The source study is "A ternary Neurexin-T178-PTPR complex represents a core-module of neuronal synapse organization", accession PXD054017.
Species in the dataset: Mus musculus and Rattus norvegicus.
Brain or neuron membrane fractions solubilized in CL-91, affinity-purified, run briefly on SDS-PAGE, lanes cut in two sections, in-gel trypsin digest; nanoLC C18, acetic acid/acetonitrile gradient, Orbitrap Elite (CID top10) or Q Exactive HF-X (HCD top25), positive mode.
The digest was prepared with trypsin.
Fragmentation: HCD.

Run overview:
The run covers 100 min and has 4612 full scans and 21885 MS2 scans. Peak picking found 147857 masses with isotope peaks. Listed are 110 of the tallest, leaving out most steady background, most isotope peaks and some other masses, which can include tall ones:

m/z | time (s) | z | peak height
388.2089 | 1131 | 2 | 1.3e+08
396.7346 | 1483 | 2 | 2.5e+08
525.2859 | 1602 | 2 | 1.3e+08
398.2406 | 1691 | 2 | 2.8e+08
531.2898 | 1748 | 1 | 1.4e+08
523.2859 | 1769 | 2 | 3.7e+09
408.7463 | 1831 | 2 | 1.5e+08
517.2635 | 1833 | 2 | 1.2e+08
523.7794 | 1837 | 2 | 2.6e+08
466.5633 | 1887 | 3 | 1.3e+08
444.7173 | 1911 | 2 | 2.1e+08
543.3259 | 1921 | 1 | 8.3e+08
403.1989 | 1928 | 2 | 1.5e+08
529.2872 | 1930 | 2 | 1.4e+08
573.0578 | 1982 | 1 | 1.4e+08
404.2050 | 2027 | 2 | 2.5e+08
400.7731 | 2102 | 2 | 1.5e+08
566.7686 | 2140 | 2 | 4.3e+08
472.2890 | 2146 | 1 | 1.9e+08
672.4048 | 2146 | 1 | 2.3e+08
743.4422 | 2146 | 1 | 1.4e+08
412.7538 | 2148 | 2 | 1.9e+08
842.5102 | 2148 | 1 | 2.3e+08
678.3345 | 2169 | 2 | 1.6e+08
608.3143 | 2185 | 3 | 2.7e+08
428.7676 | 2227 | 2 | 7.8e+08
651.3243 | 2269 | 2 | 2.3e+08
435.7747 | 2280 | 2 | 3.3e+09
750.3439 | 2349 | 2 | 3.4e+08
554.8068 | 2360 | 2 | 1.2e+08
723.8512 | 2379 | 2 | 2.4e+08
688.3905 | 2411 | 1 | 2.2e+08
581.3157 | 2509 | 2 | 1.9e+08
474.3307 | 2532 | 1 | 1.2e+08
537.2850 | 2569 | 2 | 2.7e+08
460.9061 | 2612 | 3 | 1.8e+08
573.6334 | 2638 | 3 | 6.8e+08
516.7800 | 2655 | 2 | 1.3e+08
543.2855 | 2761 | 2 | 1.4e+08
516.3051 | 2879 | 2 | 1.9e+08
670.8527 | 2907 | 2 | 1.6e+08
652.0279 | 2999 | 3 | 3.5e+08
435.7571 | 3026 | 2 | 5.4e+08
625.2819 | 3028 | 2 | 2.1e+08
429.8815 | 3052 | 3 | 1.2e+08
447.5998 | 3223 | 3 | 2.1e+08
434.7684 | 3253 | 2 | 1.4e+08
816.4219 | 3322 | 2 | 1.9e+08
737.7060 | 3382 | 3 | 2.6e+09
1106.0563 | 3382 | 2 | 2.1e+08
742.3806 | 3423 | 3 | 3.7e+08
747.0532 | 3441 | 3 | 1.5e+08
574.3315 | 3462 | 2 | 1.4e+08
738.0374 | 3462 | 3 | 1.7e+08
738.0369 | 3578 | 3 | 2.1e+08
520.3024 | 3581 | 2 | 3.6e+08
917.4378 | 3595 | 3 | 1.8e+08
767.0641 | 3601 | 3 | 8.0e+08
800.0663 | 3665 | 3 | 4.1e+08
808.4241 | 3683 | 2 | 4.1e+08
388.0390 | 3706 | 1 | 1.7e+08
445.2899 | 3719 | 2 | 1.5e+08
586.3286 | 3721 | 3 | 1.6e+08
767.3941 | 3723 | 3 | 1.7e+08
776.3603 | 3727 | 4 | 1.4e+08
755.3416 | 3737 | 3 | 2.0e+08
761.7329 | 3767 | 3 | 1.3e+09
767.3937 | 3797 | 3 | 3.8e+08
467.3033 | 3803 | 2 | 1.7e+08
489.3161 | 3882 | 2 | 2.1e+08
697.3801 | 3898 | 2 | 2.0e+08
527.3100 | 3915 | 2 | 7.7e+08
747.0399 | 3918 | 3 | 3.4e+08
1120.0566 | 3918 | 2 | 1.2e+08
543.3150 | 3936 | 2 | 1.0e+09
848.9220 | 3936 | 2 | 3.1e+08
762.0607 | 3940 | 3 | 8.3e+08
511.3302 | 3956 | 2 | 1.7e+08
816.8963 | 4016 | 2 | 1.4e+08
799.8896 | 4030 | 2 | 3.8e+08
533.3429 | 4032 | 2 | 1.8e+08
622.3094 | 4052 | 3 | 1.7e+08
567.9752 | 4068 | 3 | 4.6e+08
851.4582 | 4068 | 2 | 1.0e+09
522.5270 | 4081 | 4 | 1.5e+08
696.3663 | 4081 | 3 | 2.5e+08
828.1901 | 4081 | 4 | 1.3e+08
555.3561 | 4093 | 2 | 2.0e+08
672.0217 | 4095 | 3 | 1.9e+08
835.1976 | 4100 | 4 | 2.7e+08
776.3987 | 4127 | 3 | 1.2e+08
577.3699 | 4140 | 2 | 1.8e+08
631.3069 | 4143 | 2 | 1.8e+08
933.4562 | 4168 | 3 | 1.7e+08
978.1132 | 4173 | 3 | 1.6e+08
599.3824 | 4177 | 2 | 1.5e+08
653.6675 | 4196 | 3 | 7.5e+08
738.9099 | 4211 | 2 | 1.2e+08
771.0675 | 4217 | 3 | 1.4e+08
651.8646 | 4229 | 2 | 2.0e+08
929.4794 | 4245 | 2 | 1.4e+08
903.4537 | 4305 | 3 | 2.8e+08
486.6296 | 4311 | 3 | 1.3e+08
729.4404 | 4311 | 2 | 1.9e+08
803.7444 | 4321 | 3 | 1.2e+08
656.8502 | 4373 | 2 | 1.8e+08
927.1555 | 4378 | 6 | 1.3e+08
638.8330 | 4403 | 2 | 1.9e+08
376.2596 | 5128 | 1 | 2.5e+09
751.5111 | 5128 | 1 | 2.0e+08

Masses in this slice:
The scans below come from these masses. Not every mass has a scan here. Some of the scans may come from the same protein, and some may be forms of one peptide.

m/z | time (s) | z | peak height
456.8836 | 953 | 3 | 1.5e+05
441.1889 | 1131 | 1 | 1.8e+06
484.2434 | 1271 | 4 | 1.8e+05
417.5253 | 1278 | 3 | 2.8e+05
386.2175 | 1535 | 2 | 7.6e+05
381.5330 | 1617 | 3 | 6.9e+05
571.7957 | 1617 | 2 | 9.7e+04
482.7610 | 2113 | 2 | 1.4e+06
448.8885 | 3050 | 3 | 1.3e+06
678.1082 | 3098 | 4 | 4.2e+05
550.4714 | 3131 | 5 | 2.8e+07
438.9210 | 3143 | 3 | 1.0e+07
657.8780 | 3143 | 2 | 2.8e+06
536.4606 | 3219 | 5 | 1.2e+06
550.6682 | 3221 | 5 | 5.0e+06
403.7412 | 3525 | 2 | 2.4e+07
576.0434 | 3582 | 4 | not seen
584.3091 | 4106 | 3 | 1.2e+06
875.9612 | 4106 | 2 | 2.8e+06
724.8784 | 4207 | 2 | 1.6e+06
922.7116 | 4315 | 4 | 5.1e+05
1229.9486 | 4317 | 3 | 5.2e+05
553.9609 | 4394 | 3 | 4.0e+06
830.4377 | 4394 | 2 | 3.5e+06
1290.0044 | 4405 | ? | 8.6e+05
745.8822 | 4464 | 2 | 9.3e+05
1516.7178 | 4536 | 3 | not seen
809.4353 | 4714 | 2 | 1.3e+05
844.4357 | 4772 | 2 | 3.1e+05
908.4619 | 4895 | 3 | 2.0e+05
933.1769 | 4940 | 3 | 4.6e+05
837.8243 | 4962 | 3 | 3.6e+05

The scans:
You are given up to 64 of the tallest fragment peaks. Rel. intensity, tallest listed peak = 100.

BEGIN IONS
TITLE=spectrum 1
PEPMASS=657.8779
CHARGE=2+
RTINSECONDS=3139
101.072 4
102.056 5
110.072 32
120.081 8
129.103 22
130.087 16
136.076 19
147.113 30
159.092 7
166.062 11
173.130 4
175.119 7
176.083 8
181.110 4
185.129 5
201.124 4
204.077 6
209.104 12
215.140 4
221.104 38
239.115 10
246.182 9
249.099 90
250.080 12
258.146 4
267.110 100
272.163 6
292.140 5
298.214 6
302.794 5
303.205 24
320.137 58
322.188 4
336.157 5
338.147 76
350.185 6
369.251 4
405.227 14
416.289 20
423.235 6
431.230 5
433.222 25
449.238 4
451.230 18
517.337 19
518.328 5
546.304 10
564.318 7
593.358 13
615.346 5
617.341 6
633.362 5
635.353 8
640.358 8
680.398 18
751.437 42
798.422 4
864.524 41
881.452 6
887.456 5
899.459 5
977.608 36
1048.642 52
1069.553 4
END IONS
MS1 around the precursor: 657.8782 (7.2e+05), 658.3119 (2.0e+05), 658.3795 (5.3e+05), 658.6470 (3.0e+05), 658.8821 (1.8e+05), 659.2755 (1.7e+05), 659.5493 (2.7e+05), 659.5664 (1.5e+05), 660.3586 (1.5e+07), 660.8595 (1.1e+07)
Candidates, best first:
1. EHALLAYTLGVK [0.99]
From: Elongation factor 1-alpha 1 (Eef1a1, P10126, Mus musculus) (or a close relative)
Fragment annotation: 267.11 -> b2 | 249.10 -> b2-H2O | 338.15 -> b3 | 320.14 -> b3-H2O | 1048.64 -> y10 | 751.44 -> y7 | 864.52 -> y8 | 977.61 -> y9 | 110.07 -> H immonium | 147.11 -> y1 | 433.22 -> b4-H2O | 303.21 -> y3 | 129.10 -> y1-H2O | 416.29 -> y4 | 136.08 -> Y immonium | 517.34 -> y5 | 680.40 -> y6 | 451.23 -> b4 | 130.09 -> y1-NH3 | 593.36 -> y11²⁺ | 209.10 -> HA internal | 239.12 -> a2 | 546.30 -> b5-H2O | 246.18 -> y2 | 635.35 -> b6 | 564.32 -> b5 | 617.34 -> b6-H2O | 298.21 -> ALL internal | 881.45 -> b8-H2O | 272.16 -> TLG internal | 423.24 -> a4 | 185.13 -> AL internal | 336.16 -> AYT internal | 899.46 -> b8 | 102.06 -> a1 | 369.25 -> ALLA internal | 798.42 -> b7 | 322.19 -> HAL internal | 215.14 -> TL internal | 449.24 -> LAYT internal | 181.11 -> HA-CO internal

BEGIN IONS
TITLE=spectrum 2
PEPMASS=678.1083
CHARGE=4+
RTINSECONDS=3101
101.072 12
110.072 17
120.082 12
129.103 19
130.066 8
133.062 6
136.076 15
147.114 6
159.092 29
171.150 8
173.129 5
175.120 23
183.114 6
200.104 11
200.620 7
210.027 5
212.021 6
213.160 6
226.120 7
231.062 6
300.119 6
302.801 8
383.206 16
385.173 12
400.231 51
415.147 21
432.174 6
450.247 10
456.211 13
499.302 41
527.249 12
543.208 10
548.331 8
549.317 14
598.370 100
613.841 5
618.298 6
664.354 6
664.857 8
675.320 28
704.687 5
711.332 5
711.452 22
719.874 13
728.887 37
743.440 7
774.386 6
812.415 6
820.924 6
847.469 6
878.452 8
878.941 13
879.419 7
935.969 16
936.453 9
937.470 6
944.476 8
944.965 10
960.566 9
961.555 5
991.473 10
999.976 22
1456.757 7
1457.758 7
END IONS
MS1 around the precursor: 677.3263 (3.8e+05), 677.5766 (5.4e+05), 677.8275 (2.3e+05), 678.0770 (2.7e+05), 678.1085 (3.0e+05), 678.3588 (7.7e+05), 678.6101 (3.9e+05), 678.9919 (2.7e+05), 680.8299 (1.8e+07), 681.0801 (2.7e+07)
Candidates, best first:
1. AQLHVQGLLHETEPSDDQIVVPQR [0.99]
From: Protein spinster homolog 1 (Spns1, Q2YDU8, Rattus norvegicus)
Fragment annotation: 598.37 -> y5 | 400.23 -> y3 | 499.30 -> y4 | 728.89 -> b13²⁺ | 175.12 -> y1 | 711.45 -> y6 | 999.98 -> b18²⁺ | 415.15 -> PSDD internal | 110.07 -> H immonium | 383.21 -> y3-NH3 | 549.32 -> b5 | 719.87 -> b13-H2O²⁺ | 101.07 -> Q immonium | 200.10 -> b2 | 543.21 -> PSDDQ internal | 450.25 -> b4 | 991.47 -> b18-NH3²⁺ | 960.57 -> b9 | 664.86 -> b12²⁺ isotope | 878.45 -> b16²⁺ | 1457.76 -> b13 isotope | 226.12 -> PQ internal | 1456.76 -> b13 | 200.62 -> y3²⁺ | 820.92 -> b15²⁺ | 213.16 -> IV internal | 847.47 -> b8 | 231.06 -> DD internal | 812.42 -> b15-NH3²⁺ | 664.35 -> b12²⁺ | 300.12 -> PSD internal | 613.84 -> b11²⁺ | 704.69 -> b19³⁺

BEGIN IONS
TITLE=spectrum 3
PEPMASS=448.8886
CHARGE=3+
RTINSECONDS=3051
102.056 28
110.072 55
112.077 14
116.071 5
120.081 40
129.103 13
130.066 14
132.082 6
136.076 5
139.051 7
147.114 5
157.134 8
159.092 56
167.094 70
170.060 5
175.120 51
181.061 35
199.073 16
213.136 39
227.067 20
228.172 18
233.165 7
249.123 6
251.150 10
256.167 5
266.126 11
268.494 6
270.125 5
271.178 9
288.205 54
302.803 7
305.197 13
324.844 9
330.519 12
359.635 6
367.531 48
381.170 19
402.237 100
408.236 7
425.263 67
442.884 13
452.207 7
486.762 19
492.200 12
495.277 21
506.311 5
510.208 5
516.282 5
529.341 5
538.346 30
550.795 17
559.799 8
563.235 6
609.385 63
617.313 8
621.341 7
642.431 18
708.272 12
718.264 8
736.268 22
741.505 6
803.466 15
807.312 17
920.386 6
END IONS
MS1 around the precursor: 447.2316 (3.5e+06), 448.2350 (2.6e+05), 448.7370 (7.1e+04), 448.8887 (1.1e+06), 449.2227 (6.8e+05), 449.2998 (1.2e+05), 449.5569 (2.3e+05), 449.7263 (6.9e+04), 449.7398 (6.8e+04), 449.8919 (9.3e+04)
Candidates, best first: unassigned

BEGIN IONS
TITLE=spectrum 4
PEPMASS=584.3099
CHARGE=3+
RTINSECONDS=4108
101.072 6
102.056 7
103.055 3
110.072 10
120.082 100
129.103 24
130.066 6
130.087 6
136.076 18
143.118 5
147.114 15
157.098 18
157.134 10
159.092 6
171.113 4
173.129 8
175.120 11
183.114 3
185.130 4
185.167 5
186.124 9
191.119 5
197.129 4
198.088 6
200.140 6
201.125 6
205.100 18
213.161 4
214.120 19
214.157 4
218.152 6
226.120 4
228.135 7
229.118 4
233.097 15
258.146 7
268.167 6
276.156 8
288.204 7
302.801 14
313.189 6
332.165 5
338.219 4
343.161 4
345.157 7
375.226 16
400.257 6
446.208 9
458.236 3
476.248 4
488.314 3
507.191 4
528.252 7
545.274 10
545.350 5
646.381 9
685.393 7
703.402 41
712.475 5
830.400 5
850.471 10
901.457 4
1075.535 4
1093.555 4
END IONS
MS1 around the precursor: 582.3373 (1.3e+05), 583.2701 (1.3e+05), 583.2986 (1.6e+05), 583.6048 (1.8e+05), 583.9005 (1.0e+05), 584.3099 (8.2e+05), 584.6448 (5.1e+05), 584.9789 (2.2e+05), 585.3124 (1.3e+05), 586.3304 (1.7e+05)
Candidates, best first:
1. TMVNVLGDAFGTGIVEK [0.99]
From: Excitatory amino acid transporter 3 (Slc1a1, P51907, Rattus norvegicus)
Fragment annotation: 120.08 -> F immonium | 703.40 -> y7 | 129.10 -> y1-H2O | 214.12 -> VN internal | 205.10 -> a2 | 375.23 -> y3 | 233.10 -> b2 | 147.11 -> y1 | 545.27 -> b5 | 850.47 -> y8 | 446.21 -> b4 | 186.12 -> VN-CO internal | 646.38 -> y6 | 276.16 -> y2 | 258.15 -> y2-H2O | 685.39 -> y7-H2O | 528.25 -> b5-NH3 | 102.06 -> E immonium | 130.09 -> y1-NH3 | 201.13 -> VE-CO internal | 313.19 -> VNV internal | 130.07 -> y2-NH3²⁺ | 332.17 -> b3 | 830.40 -> b8 | 185.17 -> VL-CO internal | 143.12 -> LG-CO internal | 229.12 -> VE internal | 171.11 -> LG internal | 1093.56 -> y11 | 213.16 -> VL internal | 1075.54 -> y11-H2O | 901.46 -> b9 | 488.31 -> y4

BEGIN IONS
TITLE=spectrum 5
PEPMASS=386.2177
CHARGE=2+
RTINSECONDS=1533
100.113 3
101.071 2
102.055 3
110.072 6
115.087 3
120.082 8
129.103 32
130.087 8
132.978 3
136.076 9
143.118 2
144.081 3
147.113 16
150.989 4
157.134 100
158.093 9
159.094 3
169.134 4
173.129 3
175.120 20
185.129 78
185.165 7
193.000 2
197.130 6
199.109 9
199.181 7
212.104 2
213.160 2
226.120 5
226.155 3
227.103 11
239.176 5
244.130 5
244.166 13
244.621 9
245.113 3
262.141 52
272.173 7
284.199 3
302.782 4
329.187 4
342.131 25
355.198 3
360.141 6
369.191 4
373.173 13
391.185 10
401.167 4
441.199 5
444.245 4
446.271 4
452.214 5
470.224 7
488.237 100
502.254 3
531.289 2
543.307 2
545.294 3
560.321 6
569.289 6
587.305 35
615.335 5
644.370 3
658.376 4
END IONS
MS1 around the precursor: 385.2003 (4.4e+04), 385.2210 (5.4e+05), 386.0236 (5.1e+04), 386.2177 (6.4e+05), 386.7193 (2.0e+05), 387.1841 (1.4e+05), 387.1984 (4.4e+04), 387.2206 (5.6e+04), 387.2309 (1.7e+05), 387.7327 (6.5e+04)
Candidates, best first:
1. ALVPEDK [0.99]
From: Solute carrier family 39 member 10 (Slc39a10, D4A517, Rattus norvegicus)
Fragment annotation: 157.13 -> a2 | 488.24 -> y4 | 185.13 -> b2 | 262.14 -> y2 | 587.31 -> y5 | 129.10 -> y1-H2O | 342.13 -> PED internal | 147.11 -> y1 | 373.17 -> y3-H2O | 227.10 -> PE internal | 391.19 -> y3 | 199.11 -> PE-CO internal | 244.62 -> y4²⁺ | 130.09 -> y1-NH3 | 185.17 -> LV-CO internal | 470.22 -> y4-H2O | 197.13 -> VP internal | 569.29 -> y5-H2O | 244.13 -> y2-H2O | 441.20 -> VPED internal | 169.13 -> VP-CO internal | 245.11 -> y2-NH3 | 102.06 -> E immonium | 284.20 -> b3 | 213.16 -> LV internal

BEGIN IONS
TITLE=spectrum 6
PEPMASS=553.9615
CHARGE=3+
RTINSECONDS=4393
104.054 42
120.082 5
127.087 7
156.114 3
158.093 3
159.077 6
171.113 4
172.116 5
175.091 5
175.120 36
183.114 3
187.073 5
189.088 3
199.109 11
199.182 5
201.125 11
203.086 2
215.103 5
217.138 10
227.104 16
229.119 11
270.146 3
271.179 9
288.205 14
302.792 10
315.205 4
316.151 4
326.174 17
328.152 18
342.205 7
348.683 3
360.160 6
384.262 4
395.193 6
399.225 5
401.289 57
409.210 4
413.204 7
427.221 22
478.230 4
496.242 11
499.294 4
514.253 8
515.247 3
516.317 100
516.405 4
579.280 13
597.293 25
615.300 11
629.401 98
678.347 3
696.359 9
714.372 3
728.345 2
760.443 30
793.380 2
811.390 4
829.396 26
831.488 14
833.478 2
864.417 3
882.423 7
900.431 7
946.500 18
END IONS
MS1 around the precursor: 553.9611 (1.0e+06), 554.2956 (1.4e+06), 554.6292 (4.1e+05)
Candidates, best first:
1. TPEVSTVDAMLDLIR [0.99]
From: Excitatory amino acid transporter 3 (Slc1a1, P51907, Rattus norvegicus)
Fragment annotation: 516.32 -> y4 | 629.40 -> y5 | 401.29 -> y3 | 104.05 -> M immonium | 175.12 -> y1 | 760.44 -> y6 | 829.40 -> b8 | 597.29 -> b6-H2O | 427.22 -> b4 | 328.15 -> b3 | 946.50 -> y8 | 326.17 -> PEV internal | 227.10 -> PE internal | 831.49 -> y7 | 288.21 -> y2 | 615.30 -> b6 | 199.11 -> b2 | 201.13 -> TV internal | 229.12 -> EV internal | 496.24 -> b5-H2O | 696.36 -> b7-H2O | 271.18 -> y2-NH3 | 514.25 -> b5 | 882.42 -> b9-H2O | 413.20 -> PEVS internal | 342.21 -> LDL internal | 900.43 -> b9 | 159.08 -> DA-CO internal | 360.16 -> MLD internal | 399.23 -> a4 | 187.07 -> DA internal | 175.09 -> AM-CO internal | 215.10 -> VD internal | 171.11 -> a2 | 409.21 -> b4-H2O | 499.29 -> y4-NH3 | 384.26 -> y3-NH3 | 315.21 -> y5²⁺ | 316.15 -> EVS internal | 811.39 -> b8-H2O | 158.09 -> y1-NH3 | 183.11 -> TV-H2O internal | 714.37 -> b7 | 189.09 -> ST internal | 203.09 -> AM internal

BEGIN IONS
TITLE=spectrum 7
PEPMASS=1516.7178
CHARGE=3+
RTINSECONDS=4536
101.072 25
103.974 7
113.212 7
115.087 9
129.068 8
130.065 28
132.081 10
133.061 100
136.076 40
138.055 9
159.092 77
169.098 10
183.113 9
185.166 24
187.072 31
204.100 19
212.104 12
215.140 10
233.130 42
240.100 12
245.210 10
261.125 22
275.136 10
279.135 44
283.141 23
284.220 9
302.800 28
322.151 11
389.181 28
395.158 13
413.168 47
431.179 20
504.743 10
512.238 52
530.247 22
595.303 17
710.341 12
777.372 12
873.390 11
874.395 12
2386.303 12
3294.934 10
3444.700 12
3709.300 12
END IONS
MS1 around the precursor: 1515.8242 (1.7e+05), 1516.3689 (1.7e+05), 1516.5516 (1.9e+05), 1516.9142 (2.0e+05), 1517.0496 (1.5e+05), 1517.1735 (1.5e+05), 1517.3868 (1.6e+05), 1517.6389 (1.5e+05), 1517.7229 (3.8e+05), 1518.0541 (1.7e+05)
Candidates, best first: no confident match

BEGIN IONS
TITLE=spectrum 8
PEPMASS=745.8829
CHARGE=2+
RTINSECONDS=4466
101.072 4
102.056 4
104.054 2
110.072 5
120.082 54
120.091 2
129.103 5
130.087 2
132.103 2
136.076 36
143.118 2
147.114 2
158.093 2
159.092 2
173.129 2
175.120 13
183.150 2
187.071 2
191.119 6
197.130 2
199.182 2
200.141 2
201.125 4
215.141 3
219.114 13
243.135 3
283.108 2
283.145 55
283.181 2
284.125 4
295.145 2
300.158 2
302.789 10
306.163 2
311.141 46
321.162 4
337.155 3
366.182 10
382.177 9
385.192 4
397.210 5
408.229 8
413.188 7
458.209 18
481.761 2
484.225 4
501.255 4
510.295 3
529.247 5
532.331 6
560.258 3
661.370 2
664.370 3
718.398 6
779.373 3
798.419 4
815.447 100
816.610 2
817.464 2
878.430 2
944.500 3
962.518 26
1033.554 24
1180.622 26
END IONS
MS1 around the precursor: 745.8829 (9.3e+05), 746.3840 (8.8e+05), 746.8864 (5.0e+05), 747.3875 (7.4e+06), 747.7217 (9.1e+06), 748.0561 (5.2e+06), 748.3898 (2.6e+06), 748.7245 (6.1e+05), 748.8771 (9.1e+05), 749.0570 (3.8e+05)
Candidates, best first:
1. FYFAFPGEILMR [0.99]
From: Excitatory amino acid transporter 3 (Slc1a1, P51907, Rattus norvegicus)
Fragment annotation: 815.45 -> y7 | 283.15 -> a2 | 120.08 -> F immonium | 311.14 -> b2 | 136.08 -> Y immonium | 962.52 -> y8 | 1180.62 -> y10 | 1033.55 -> y9 | 458.21 -> b3 | 175.12 -> y1 | 219.11 -> FA internal | 366.18 -> FAF internal | 382.18 -> YFA internal | 408.23 -> y7²⁺ | 718.40 -> y6 | 532.33 -> y4 | 191.12 -> FA-CO internal | 397.21 -> PGEI internal | 529.25 -> b4 | 102.06 -> E immonium | 798.42 -> y7-NH3 | 284.13 -> PGE internal | 501.26 -> a4 | 215.14 -> EI-CO internal | 510.30 -> PGEIL internal | 944.50 -> y8-H2O | 243.14 -> EI internal | 158.09 -> y1-NH3 | 104.05 -> M immonium | 481.76 -> y8²⁺ | 300.16 -> GEI internal | 187.07 -> GE internal | 661.37 -> y5 | 306.16 -> y2

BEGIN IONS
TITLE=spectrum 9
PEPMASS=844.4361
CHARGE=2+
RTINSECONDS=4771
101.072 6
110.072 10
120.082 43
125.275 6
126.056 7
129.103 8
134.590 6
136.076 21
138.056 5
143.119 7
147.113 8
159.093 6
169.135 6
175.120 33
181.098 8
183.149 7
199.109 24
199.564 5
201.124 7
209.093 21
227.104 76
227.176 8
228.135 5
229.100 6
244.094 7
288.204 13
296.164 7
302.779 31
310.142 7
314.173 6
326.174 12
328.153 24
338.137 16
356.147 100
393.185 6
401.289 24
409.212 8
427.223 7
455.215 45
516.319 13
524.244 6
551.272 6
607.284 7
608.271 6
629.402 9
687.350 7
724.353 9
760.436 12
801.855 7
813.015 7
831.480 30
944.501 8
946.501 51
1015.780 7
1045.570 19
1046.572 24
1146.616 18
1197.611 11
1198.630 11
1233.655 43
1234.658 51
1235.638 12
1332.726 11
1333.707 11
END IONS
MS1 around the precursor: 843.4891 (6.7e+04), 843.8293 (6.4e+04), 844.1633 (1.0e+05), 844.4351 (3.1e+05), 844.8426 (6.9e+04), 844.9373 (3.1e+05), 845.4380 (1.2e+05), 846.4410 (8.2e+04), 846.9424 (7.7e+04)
Against scan 6, the neutral mass is about 27.99 Da heavier. Shared peaks include scan 6's y1, y2, y3, y4, y5, y6, y7 and y8. Moved by the same mass: scan 6's b2 to 227.10, b3 to 356.15, b4 to 455.22.
Candidates, best first:
1. (+27.99)-TPEVSTVDAMLDLIR [0.85]
From: Excitatory amino acid transporter 3 (Slc1a1, P51907, Rattus norvegicus)
Fragment annotation: 356.15 -> b3 | 227.10 -> b2 | 1234.66 -> y11 isotope | 946.50 -> y8 | 455.22 -> b4 | 1233.66 -> y11 | 175.12 -> y1 | 831.48 -> y7 | 401.29 -> y3 | 1046.57 -> y9 isotope | 328.15 -> a3 | 199.11 -> a2 | 209.09 -> b2-H2O | 1045.57 -> y9 | 1146.62 -> y10 | 338.14 -> b3-H2O | 516.32 -> y4 | 288.20 -> y2 | 760.44 -> y6 | 326.17 -> PEV internal | 1332.73 -> y12 | 629.40 -> y5 | 724.35 -> b7-H2O | 227.18 -> LI internal | 427.22 -> a4 | 201.12 -> TV internal

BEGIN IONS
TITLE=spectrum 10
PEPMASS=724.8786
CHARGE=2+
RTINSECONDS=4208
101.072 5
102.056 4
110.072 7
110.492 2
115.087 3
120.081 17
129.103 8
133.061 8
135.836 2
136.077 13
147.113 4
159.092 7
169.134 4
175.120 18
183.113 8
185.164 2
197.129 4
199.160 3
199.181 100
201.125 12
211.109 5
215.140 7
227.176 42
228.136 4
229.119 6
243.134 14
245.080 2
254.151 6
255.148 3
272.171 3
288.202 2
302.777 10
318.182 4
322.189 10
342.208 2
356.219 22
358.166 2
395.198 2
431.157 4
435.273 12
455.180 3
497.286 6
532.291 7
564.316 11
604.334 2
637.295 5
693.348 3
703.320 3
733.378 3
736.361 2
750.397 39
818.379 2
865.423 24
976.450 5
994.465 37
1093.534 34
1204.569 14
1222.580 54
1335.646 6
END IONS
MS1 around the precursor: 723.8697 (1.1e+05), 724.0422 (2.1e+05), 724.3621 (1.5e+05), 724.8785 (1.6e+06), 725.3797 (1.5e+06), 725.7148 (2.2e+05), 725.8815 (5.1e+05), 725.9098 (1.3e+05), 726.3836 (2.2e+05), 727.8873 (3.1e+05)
Candidates, best first:
1. IIEVEDWEIFR [0.99]
From: Excitatory amino acid transporter 3 (Slc1a1, P51907, Rattus norvegicus)
Fragment annotation: 199.18 -> a2 | 1222.58 -> y9 | 227.18 -> b2 | 750.40 -> y5 | 994.47 -> y7 | 1093.53 -> y8 | 865.42 -> y6 | 356.22 -> b3 | 175.12 -> y1 | 120.08 -> F immonium | 243.13 -> IE internal | 1204.57 -> y9-H2O | 435.27 -> y3 | 201.13 -> EV-CO internal | 564.32 -> y4 | 322.19 -> y2 | 159.09 -> W immonium | 215.14 -> IE-CO internal | 229.12 -> EV internal | 976.45 -> y7-H2O | 211.11 -> EV-H2O internal | 431.16 -> EDW internal | 102.06 -> E immonium | 245.08 -> ED internal

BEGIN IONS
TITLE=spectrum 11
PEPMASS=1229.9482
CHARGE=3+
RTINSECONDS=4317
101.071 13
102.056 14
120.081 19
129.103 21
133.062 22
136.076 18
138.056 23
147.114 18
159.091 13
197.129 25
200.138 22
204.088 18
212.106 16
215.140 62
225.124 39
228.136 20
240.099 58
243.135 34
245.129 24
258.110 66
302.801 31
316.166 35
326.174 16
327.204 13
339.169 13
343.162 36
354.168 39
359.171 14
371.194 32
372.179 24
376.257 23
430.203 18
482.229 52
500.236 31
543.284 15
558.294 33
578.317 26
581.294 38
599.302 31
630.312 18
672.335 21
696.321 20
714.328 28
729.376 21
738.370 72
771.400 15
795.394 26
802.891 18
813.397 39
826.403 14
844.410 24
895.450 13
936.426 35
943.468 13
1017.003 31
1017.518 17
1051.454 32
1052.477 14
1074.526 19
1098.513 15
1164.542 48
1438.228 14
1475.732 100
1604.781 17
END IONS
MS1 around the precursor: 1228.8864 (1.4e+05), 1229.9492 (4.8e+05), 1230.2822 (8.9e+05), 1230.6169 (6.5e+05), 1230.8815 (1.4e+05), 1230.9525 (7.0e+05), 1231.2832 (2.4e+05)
Candidates, best first:
1. ELEQVDVSSEVNIVNPFALEPTILDNEDSDTKK [0.90]
From: Excitatory amino acid transporter 3 (Slc1a1, P51907, Rattus norvegicus)
Fragment annotation: 1475.73 -> y13 | 738.37 -> y13²⁺ | 258.11 -> EQ internal | 215.14 -> a2 | 240.10 -> EQ-H2O internal | 482.23 -> b4-H2O | 1164.54 -> y10 | 813.40 -> b7 | 225.12 -> b2-H2O | 354.17 -> b3-H2O | 581.29 -> b5-H2O | 343.16 -> QVD internal | 936.43 -> y8 | 316.17 -> PFA internal | 243.14 -> b2 | 558.29 -> PFALE internal | 1051.45 -> y9 | 371.19 -> LEQ internal | 1017.00 -> y18²⁺ | 599.30 -> b5 | 500.24 -> b4 | 714.33 -> b6 | 578.32 -> y5 | 795.39 -> b7-H2O | 372.18 -> b3 | 245.13 -> PF internal | 376.26 -> y3 | 129.10 -> y1-H2O | 696.32 -> b6-H2O | 228.14 -> QV internal | 120.08 -> F immonium | 630.31 -> y11-H2O²⁺ | 147.11 -> y1 | 802.89 -> y14²⁺ | 1604.78 -> y14 | 212.11 -> NP internal | 1098.51 -> b10-H2O | 102.06 -> a1 | 1438.23 -> y26²⁺ | 359.17 -> NPF internal | 101.07 -> Q immonium | 327.20 -> VNI internal

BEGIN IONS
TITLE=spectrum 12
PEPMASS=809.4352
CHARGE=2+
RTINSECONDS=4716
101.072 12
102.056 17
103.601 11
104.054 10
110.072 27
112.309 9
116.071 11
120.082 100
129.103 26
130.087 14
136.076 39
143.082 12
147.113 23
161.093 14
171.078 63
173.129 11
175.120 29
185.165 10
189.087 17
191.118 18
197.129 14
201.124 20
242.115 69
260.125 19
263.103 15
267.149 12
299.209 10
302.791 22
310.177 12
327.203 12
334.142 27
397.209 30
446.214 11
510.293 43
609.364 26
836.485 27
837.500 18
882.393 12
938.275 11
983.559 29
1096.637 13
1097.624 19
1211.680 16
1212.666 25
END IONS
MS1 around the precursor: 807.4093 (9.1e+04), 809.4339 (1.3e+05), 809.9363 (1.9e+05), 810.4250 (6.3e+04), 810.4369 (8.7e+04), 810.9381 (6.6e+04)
Candidates, best first:
1. STAFDLFNLVLSYK [0.99]
From: Protrudin (Zfyve27, Q6P7B7, Rattus norvegicus)
Fragment annotation: 120.08 -> F immonium | 242.12 -> b3-H2O | 171.08 -> b2-H2O | 510.29 -> y4 | 136.08 -> Y immonium | 397.21 -> y3 | 983.56 -> y8 | 334.14 -> AFD internal | 836.49 -> y7 | 129.10 -> y1-H2O | 609.36 -> y5 | 147.11 -> y1 | 201.12 -> LS internal | 260.13 -> b3 | 189.09 -> b2 | 1211.68 -> y10 | 263.10 -> FD internal | 161.09 -> a2 | 130.09 -> y1-NH3 | 1096.64 -> y9 | 327.20 -> NLV internal | 310.18 -> y2 | 173.13 -> LS-CO internal

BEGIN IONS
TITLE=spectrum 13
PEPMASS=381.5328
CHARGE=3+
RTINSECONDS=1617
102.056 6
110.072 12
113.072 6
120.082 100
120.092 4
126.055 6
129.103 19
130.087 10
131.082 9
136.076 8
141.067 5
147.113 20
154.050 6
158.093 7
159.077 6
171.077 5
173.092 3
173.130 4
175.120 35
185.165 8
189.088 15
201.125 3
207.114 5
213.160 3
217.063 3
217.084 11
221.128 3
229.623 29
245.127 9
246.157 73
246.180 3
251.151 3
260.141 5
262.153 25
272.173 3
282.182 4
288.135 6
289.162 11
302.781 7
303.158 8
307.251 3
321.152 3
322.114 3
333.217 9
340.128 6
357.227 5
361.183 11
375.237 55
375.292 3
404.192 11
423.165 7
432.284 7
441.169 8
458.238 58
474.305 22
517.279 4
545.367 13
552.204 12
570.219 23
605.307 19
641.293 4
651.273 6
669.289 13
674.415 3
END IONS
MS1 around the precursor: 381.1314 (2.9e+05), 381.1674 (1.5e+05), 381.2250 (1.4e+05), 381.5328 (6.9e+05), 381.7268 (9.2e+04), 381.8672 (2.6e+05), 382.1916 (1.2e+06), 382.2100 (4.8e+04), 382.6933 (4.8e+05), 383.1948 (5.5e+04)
Candidates, best first:
1. DSHTEVVISR [0.99]
From: Transmembrane protein 198 (Tmem198, Q8BG75, Mus musculus)
Fragment annotation: 375.24 -> y3 | 175.12 -> y1 | 262.15 -> y2 | 570.22 -> b5 | 474.31 -> y4 | 669.29 -> b6 | 552.20 -> b5-H2O | 110.07 -> H immonium | 245.13 -> y2-NH3 | 158.09 -> y1-NH3 | 423.17 -> b4-H2O | 340.13 -> b3 | 651.27 -> b6-H2O | 102.06 -> E immonium | 357.23 -> y3-H2O | 641.29 -> a6 | 322.11 -> b3-H2O

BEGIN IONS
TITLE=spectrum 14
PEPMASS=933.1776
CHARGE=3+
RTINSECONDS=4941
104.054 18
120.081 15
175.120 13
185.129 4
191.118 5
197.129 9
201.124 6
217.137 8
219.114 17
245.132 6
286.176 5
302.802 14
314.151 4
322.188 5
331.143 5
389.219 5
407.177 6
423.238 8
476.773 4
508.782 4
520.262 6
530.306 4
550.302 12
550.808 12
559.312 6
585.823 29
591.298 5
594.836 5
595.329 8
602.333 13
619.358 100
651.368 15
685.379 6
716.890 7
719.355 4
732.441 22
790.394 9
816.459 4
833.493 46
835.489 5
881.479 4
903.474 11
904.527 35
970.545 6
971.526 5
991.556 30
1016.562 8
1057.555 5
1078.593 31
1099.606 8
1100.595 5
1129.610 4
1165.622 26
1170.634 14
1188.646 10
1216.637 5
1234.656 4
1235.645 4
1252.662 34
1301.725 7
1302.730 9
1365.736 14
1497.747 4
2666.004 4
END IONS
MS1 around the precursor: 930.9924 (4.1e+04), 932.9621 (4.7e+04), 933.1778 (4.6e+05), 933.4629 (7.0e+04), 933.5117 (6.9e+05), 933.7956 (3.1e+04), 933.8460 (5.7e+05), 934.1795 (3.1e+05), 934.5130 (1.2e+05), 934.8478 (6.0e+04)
Candidates, best first:
1. FALGMAQALLTALMISSSSATLPVTFR [0.99]
From: Excitatory amino acid transporter 3 (Slc1a1, P51907, Rattus norvegicus)
Fragment annotation: 619.36 -> y5 | 833.49 -> y7 | 904.53 -> y8 | 1252.66 -> y12 | 1078.59 -> y10 | 991.56 -> y9 | 1165.62 -> y11 | 732.44 -> y6 | 104.05 -> M immonium | 219.11 -> b2 | 120.08 -> F immonium | 1365.74 -> y13 | 1170.63 -> b12-H2O | 175.12 -> y1 | 602.33 -> y5-NH3 | 903.47 -> b9 | 1188.65 -> b12 | 790.39 -> b8 | 1302.73 -> b13 isotope | 197.13 -> PV internal | 217.14 -> LM-CO internal | 423.24 -> y3 | 1016.56 -> b10 | 1099.61 -> b11-H2O | 1301.73 -> b13 | 520.26 -> b5 | 245.13 -> LM internal | 201.12 -> IS internal | 591.30 -> b6 | 331.14 -> MAQ internal | 389.22 -> b4 | 286.18 -> LTA internal | 191.12 -> a2 | 322.19 -> y2 | 1100.60 -> b11-NH3 | 719.36 -> b7 | 816.46 -> y7-NH3 | 185.13 -> AL internal | 1234.66 -> y12-H2O

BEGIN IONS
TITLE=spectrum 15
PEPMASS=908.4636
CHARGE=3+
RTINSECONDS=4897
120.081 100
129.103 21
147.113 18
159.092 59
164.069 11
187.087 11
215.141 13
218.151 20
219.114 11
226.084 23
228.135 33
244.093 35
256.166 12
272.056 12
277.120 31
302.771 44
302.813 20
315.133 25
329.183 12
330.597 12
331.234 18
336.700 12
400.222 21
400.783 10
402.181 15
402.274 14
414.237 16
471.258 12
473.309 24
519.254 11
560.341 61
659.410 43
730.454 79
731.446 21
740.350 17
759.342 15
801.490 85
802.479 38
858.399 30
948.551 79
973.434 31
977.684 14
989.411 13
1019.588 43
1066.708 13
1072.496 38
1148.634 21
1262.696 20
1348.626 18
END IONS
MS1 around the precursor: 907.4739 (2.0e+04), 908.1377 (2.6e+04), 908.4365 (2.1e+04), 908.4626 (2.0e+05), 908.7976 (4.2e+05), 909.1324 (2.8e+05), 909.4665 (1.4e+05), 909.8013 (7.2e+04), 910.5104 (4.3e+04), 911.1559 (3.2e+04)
Candidates, best first:
1. AGWSLEDVDVFEINEAFAAVSAAIAK [0.99]
From: Ab2-076 (Q7TP61, Rattus norvegicus)
Fragment annotation: 120.08 -> F immonium | 801.49 -> y9 | 948.55 -> y10 | 730.45 -> y8 | 560.34 -> y6 | 159.09 -> W immonium | 659.41 -> y7 | 1019.59 -> y11 | 1072.50 -> b10 | 244.09 -> NE internal | 228.14 -> IN internal | 277.12 -> FE internal | 973.43 -> b9 | 858.40 -> b8 | 315.13 -> NEA internal | 473.31 -> y5 | 226.08 -> NE-H2O internal | 129.10 -> y1-H2O | 1148.63 -> y12 | 218.15 -> y2 | 1262.70 -> y13 | 331.23 -> y3 | 147.11 -> y1 | 1348.63 -> b12 | 759.34 -> b7 | 402.18 -> b4 | 402.27 -> y4 | 256.17 -> AAI internal | 329.18 -> AAVS internal | 219.11 -> AF internal

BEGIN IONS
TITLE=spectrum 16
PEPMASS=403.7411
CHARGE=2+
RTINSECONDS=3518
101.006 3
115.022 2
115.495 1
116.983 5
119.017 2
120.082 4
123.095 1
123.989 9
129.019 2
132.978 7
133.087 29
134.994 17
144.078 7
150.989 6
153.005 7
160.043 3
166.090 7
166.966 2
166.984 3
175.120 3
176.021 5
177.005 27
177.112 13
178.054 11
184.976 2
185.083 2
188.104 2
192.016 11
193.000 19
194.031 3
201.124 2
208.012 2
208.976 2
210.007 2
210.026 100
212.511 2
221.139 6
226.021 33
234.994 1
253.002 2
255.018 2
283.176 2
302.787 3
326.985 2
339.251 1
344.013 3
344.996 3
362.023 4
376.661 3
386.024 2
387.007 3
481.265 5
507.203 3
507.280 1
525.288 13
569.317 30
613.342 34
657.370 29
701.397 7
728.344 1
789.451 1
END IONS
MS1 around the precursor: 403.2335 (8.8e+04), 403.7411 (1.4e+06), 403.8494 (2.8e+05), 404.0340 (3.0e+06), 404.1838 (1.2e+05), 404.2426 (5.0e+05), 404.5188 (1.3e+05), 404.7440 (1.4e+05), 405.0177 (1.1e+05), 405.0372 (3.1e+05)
Candidates, best first: no reliable match

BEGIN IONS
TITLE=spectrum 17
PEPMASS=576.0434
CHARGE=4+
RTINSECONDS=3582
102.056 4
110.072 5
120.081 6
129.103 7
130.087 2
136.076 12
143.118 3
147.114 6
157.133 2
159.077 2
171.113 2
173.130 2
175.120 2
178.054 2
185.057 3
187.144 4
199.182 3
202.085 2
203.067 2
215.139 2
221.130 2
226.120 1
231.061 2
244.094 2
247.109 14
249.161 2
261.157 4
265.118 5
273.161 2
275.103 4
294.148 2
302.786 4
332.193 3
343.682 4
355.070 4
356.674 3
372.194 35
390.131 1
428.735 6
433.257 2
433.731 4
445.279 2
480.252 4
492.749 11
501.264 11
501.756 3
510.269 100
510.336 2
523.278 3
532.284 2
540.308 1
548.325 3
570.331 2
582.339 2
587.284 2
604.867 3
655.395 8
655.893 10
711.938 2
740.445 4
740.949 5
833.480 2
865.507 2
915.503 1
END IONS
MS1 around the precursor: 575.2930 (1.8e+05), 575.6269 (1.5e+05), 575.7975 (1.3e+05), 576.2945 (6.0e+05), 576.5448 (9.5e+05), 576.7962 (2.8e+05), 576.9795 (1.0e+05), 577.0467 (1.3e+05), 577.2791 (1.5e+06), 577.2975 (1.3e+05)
Candidates, best first: none found

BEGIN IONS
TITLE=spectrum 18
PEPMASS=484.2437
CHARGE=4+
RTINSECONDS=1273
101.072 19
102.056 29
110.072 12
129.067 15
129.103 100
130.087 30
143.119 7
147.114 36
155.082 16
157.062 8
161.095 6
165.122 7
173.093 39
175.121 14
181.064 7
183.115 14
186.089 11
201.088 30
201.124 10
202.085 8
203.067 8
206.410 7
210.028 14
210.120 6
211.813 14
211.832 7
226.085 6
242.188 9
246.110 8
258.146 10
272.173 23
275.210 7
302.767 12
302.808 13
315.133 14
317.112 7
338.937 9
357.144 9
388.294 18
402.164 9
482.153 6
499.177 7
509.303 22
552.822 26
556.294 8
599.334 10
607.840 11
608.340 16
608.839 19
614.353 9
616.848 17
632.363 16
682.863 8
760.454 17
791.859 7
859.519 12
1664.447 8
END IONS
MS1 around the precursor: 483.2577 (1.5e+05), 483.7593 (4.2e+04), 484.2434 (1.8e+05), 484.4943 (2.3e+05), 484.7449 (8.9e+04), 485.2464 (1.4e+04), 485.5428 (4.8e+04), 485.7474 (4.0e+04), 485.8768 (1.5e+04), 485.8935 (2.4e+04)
Candidates, best first:
1. AENSDGQQSSAVKEDLKK [0.99]
From: MICOS complex subunit Mic25 (Chchd6, D4A7N1, Rattus norvegicus)
Fragment annotation: 129.10 -> y1-H2O | 173.09 -> a2 | 147.11 -> y1 | 201.09 -> b2 | 130.09 -> y1-NH3 | 102.06 -> E immonium | 552.82 -> y10²⁺ | 509.30 -> y9²⁺ | 101.07 -> Q immonium | 608.84 -> y11-NH3²⁺ isotope | 388.29 -> y3 | 616.85 -> y11²⁺ | 760.45 -> y6 | 608.34 -> y11-NH3²⁺ | 632.36 -> y5 | 315.13 -> b3 | 859.52 -> y7 | 607.84 -> y11-H2O²⁺ | 258.15 -> SAV internal | 614.35 -> y5-H2O | 402.16 -> b4 | 246.11 -> SSA internal | 275.21 -> y2 | 499.18 -> b5-H2O | 317.11 -> NSD internal

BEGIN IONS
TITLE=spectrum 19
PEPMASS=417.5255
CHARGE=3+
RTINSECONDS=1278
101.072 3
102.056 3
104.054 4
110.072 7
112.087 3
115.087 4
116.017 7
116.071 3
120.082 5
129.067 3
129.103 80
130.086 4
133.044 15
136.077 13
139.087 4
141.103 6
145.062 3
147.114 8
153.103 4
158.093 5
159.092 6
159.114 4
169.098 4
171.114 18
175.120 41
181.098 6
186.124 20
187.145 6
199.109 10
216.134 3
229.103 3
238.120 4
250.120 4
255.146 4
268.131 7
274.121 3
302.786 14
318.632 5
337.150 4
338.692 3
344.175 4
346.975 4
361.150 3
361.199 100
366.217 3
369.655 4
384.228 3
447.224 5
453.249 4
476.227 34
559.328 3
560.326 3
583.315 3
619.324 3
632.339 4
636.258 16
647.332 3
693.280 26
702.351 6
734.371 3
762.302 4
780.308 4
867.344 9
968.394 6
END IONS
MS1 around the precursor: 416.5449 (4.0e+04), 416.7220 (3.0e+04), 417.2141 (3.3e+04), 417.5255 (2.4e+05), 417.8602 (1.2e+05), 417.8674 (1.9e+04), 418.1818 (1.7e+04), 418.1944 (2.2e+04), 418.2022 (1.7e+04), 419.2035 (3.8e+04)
Candidates, best first:
1. GKPTSSGC(+57.02)DWR [0.98]
From: Excitatory amino acid transporter 3 (Slc1a1, P51907, Rattus norvegicus)
Fragment annotation: 361.20 -> y2 | 175.12 -> y1 | 476.23 -> y3 | 693.28 -> y5 | 186.12 -> b2 | 171.11 -> PT-CO internal | 636.26 -> y4 | 133.04 -> C(cam) immonium | 199.11 -> PT internal | 867.34 -> y7 | 968.39 -> y8 | 159.09 -> W immonium | 181.10 -> PT-H2O internal | 158.09 -> y1-NH3 | 318.63 -> y4²⁺ | 780.31 -> y6 | 169.10 -> b2-NH3 | 344.18 -> y2-NH3 | 762.30 -> y6-H2O | 453.25 -> b5-H2O | 384.23 -> b4 | 145.06 -> SG internal | 366.22 -> b4-H2O | 112.09 -> R-NH3 immonium

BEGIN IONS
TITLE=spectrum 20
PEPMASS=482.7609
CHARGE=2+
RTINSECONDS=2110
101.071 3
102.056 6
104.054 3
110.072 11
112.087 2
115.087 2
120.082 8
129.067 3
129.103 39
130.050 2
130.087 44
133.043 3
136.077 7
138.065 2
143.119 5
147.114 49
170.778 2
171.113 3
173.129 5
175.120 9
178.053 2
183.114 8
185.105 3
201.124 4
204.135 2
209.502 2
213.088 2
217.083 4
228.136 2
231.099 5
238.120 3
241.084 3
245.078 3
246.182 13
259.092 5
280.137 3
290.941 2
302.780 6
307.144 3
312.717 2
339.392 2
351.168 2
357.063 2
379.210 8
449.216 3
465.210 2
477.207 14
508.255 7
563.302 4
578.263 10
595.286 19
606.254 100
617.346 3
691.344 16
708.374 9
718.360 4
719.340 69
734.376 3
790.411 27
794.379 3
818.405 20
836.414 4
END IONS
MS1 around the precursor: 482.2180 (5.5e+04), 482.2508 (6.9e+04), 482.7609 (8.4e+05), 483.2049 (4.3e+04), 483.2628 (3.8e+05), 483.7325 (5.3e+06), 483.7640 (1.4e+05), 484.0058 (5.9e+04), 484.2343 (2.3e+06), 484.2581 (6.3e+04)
Candidates, best first:
1. (+27.99)-RYEEIVK [0.80]
From: Elongation factor 1-alpha 1 (Eef1a1, P10126, Mus musculus), if the peptide is right
Fragment annotation: 606.25 -> b4 | 719.34 -> b5 | 147.11 -> y1 | 130.09 -> y1-NH3 | 129.10 -> y1-H2O | 790.41 -> a6 | 818.41 -> b6 | 691.34 -> a5 | 477.21 -> b3 | 246.18 -> y2 | 578.26 -> a4 | 136.08 -> Y immonium | 102.06 -> E immonium | 231.10 -> EE-CO internal | 259.09 -> EE internal | 449.22 -> a3 | 617.35 -> y5 | 185.11 -> b1 | 241.08 -> EE-H2O internal | 351.17 -> b5-H2O²⁺ | 112.09 -> R-NH3 immonium

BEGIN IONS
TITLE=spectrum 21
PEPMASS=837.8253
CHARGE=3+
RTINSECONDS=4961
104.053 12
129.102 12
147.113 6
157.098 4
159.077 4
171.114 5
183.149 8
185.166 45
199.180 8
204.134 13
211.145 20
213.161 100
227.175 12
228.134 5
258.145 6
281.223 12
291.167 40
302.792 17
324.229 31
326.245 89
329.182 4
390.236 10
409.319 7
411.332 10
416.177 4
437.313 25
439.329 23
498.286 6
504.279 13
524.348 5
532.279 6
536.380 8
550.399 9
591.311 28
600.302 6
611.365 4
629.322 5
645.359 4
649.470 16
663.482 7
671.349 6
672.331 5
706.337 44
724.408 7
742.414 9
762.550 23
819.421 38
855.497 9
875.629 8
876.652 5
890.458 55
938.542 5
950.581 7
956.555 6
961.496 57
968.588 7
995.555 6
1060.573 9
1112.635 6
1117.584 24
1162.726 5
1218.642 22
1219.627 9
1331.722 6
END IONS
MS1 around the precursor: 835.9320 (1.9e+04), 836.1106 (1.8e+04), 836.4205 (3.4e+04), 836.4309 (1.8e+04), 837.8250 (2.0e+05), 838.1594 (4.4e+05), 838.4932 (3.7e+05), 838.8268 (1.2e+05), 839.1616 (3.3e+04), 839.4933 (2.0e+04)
Candidates, best first:
1. LVILPLIISSMITGVAALDSNVSGK [0.99]
From: Excitatory amino acid transporter 3 (Slc1a1, P51907, Rattus norvegicus)
Fragment annotation: 213.16 -> b2 | 326.25 -> b3 | 961.50 -> y10 | 890.46 -> y9 | 185.17 -> a2 | 706.34 -> y7 | 291.17 -> y3 | 819.42 -> y8 | 324.23 -> ILP internal | 591.31 -> y6 | 437.31 -> ILPL internal | 1117.58 -> y12 | 762.55 -> b7 | 439.33 -> b4 | 1218.64 -> y13 | 211.15 -> LP internal | 649.47 -> b6 | 504.28 -> y5 | 204.13 -> y2 | 104.05 -> M immonium | 129.10 -> y1-H2O | 227.18 -> IL internal | 411.33 -> a4 | 390.24 -> y4 | 1060.57 -> y11 | 875.63 -> b8 | 199.18 -> IL-CO internal | 536.38 -> b5 | 183.15 -> LP-CO internal | 147.11 -> y1 | 258.15 -> TGV internal | 1331.72 -> y14 | 171.11 -> VA internal | 228.13 -> GVA internal | 524.35 -> PLIIS internal | 1162.73 -> b11-H2O | 157.10 -> GV internal | 329.18 -> TGVA internal | 416.18 -> DSNV internal | 159.08 -> TG internal

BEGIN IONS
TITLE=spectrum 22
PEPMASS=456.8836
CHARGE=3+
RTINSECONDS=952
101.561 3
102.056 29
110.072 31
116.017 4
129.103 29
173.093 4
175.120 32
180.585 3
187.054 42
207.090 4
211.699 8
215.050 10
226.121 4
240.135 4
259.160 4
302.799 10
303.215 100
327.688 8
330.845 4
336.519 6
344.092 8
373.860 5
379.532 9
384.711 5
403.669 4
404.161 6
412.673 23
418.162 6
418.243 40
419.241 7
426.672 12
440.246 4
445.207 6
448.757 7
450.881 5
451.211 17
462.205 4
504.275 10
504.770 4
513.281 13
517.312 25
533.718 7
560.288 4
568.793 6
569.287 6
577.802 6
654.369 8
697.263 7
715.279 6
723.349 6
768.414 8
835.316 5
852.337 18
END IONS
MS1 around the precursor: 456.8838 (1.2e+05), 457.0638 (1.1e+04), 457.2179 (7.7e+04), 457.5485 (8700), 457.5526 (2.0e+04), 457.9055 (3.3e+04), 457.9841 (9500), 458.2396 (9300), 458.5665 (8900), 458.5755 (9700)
Candidates, best first:
1. C(+39.99)AEEKNHVDKR [0.75]
From: Excitatory amino acid transporter 3 (Slc1a1, P51907, Rattus norvegicus), if the peptide is right
Fragment annotation: 303.22 -> y2 | 187.05 -> a2 | 418.24 -> y3 | 175.12 -> y1 | 110.07 -> H immonium | 102.06 -> E immonium | 517.31 -> y4 | 852.34 -> b7 | 451.21 -> precursor-NH3³⁺ | 513.28 -> y8²⁺ | 426.67 -> b7²⁺ | 504.28 -> y8-H2O²⁺ | 215.05 -> b2 | 768.41 -> y6 | 654.37 -> y5 | 344.09 -> b3 | 327.69 -> y5²⁺ | 697.26 -> b6-H2O | 448.76 -> y7²⁺ | 533.72 -> b9²⁺ | 568.79 -> y9-H2O²⁺ | 577.80 -> y9²⁺ | 418.16 -> b7-NH3²⁺ | 715.28 -> b6 | 569.29 -> y9-NH3²⁺ | 384.71 -> y6²⁺ | 835.32 -> b7-NH3 | 450.88 -> precursor-H2O³⁺ | 259.16 -> y4²⁺ | 440.25 -> y7-NH3²⁺ | 504.77 -> y8-NH3²⁺ | 116.02 -> a1

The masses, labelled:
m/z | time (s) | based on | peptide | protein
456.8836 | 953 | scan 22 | C(+39.99)AEEKNHVDKR (uncertain) | Slc1a1, if the peptide is right
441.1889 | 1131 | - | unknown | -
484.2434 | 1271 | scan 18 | AENSDGQQSSAVKEDLKK | Chchd6
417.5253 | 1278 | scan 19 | GKPTSSGC(+57.02)DWR | Slc1a1
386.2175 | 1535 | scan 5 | ALVPEDK | Slc39a10
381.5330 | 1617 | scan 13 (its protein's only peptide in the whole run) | DSHTEVVISR | Tmem198 (rests on one peptide)
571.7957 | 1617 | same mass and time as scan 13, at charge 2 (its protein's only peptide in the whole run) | DSHTEVVISR | Tmem198 (rests on one peptide)
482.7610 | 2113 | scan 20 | (+27.99)-RYEEIVK (uncertain) | Eef1a1, if the peptide is right
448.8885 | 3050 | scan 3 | unknown | -
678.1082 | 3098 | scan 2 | AQLHVQGLLHETEPSDDQIVVPQR | Spns1
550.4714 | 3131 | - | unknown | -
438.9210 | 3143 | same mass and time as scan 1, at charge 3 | EHALLAYTLGVK | Eef1a1 (or a close relative)
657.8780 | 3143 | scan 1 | EHALLAYTLGVK | Eef1a1 (or a close relative)
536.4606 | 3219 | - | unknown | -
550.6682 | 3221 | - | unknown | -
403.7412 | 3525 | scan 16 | likely an ethoxylated polymer, in a series with steps of C2H4O | -
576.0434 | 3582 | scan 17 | unknown | -
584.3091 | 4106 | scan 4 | TMVNVLGDAFGTGIVEK | Slc1a1
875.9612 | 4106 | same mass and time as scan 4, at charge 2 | TMVNVLGDAFGTGIVEK | Slc1a1
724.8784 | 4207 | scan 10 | IIEVEDWEIFR | Slc1a1
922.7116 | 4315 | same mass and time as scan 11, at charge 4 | ELEQVDVSSEVNIVNPFALEPTILDNEDSDTKK | Slc1a1
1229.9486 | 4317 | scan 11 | ELEQVDVSSEVNIVNPFALEPTILDNEDSDTKK | Slc1a1
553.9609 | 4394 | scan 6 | TPEVSTVDAMLDLIR | Slc1a1
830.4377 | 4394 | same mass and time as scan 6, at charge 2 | TPEVSTVDAMLDLIR | Slc1a1
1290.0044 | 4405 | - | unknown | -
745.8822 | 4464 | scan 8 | FYFAFPGEILMR | Slc1a1
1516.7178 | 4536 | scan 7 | unknown | -
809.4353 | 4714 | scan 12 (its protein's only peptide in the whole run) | STAFDLFNLVLSYK | Zfyve27 (rests on one peptide)
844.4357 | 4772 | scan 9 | (+27.99)-TPEVSTVDAMLDLIR | Slc1a1
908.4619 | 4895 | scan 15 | AGWSLEDVDVFEINEAFAAVSAAIAK | Ab2-076 (Q7TP61)
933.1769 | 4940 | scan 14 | FALGMAQALLTALMISSSSATLPVTFR | Slc1a1
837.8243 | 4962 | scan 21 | LVILPLIISSMITGVAALDSNVSGK | Slc1a1

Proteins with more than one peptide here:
- Scans 4, 6, 8, 9, 10, 11, 14, 19 and 21: 8 peptides of Excitatory amino acid transporter 3 (Slc1a1, P51907, Rattus norvegicus). These scans cover residues 2-12, 50-61, 65-89, 133-147, 269-279, 315-341, 447-463 and 468-500 of its 523 residues. Scan 22 may belong here too.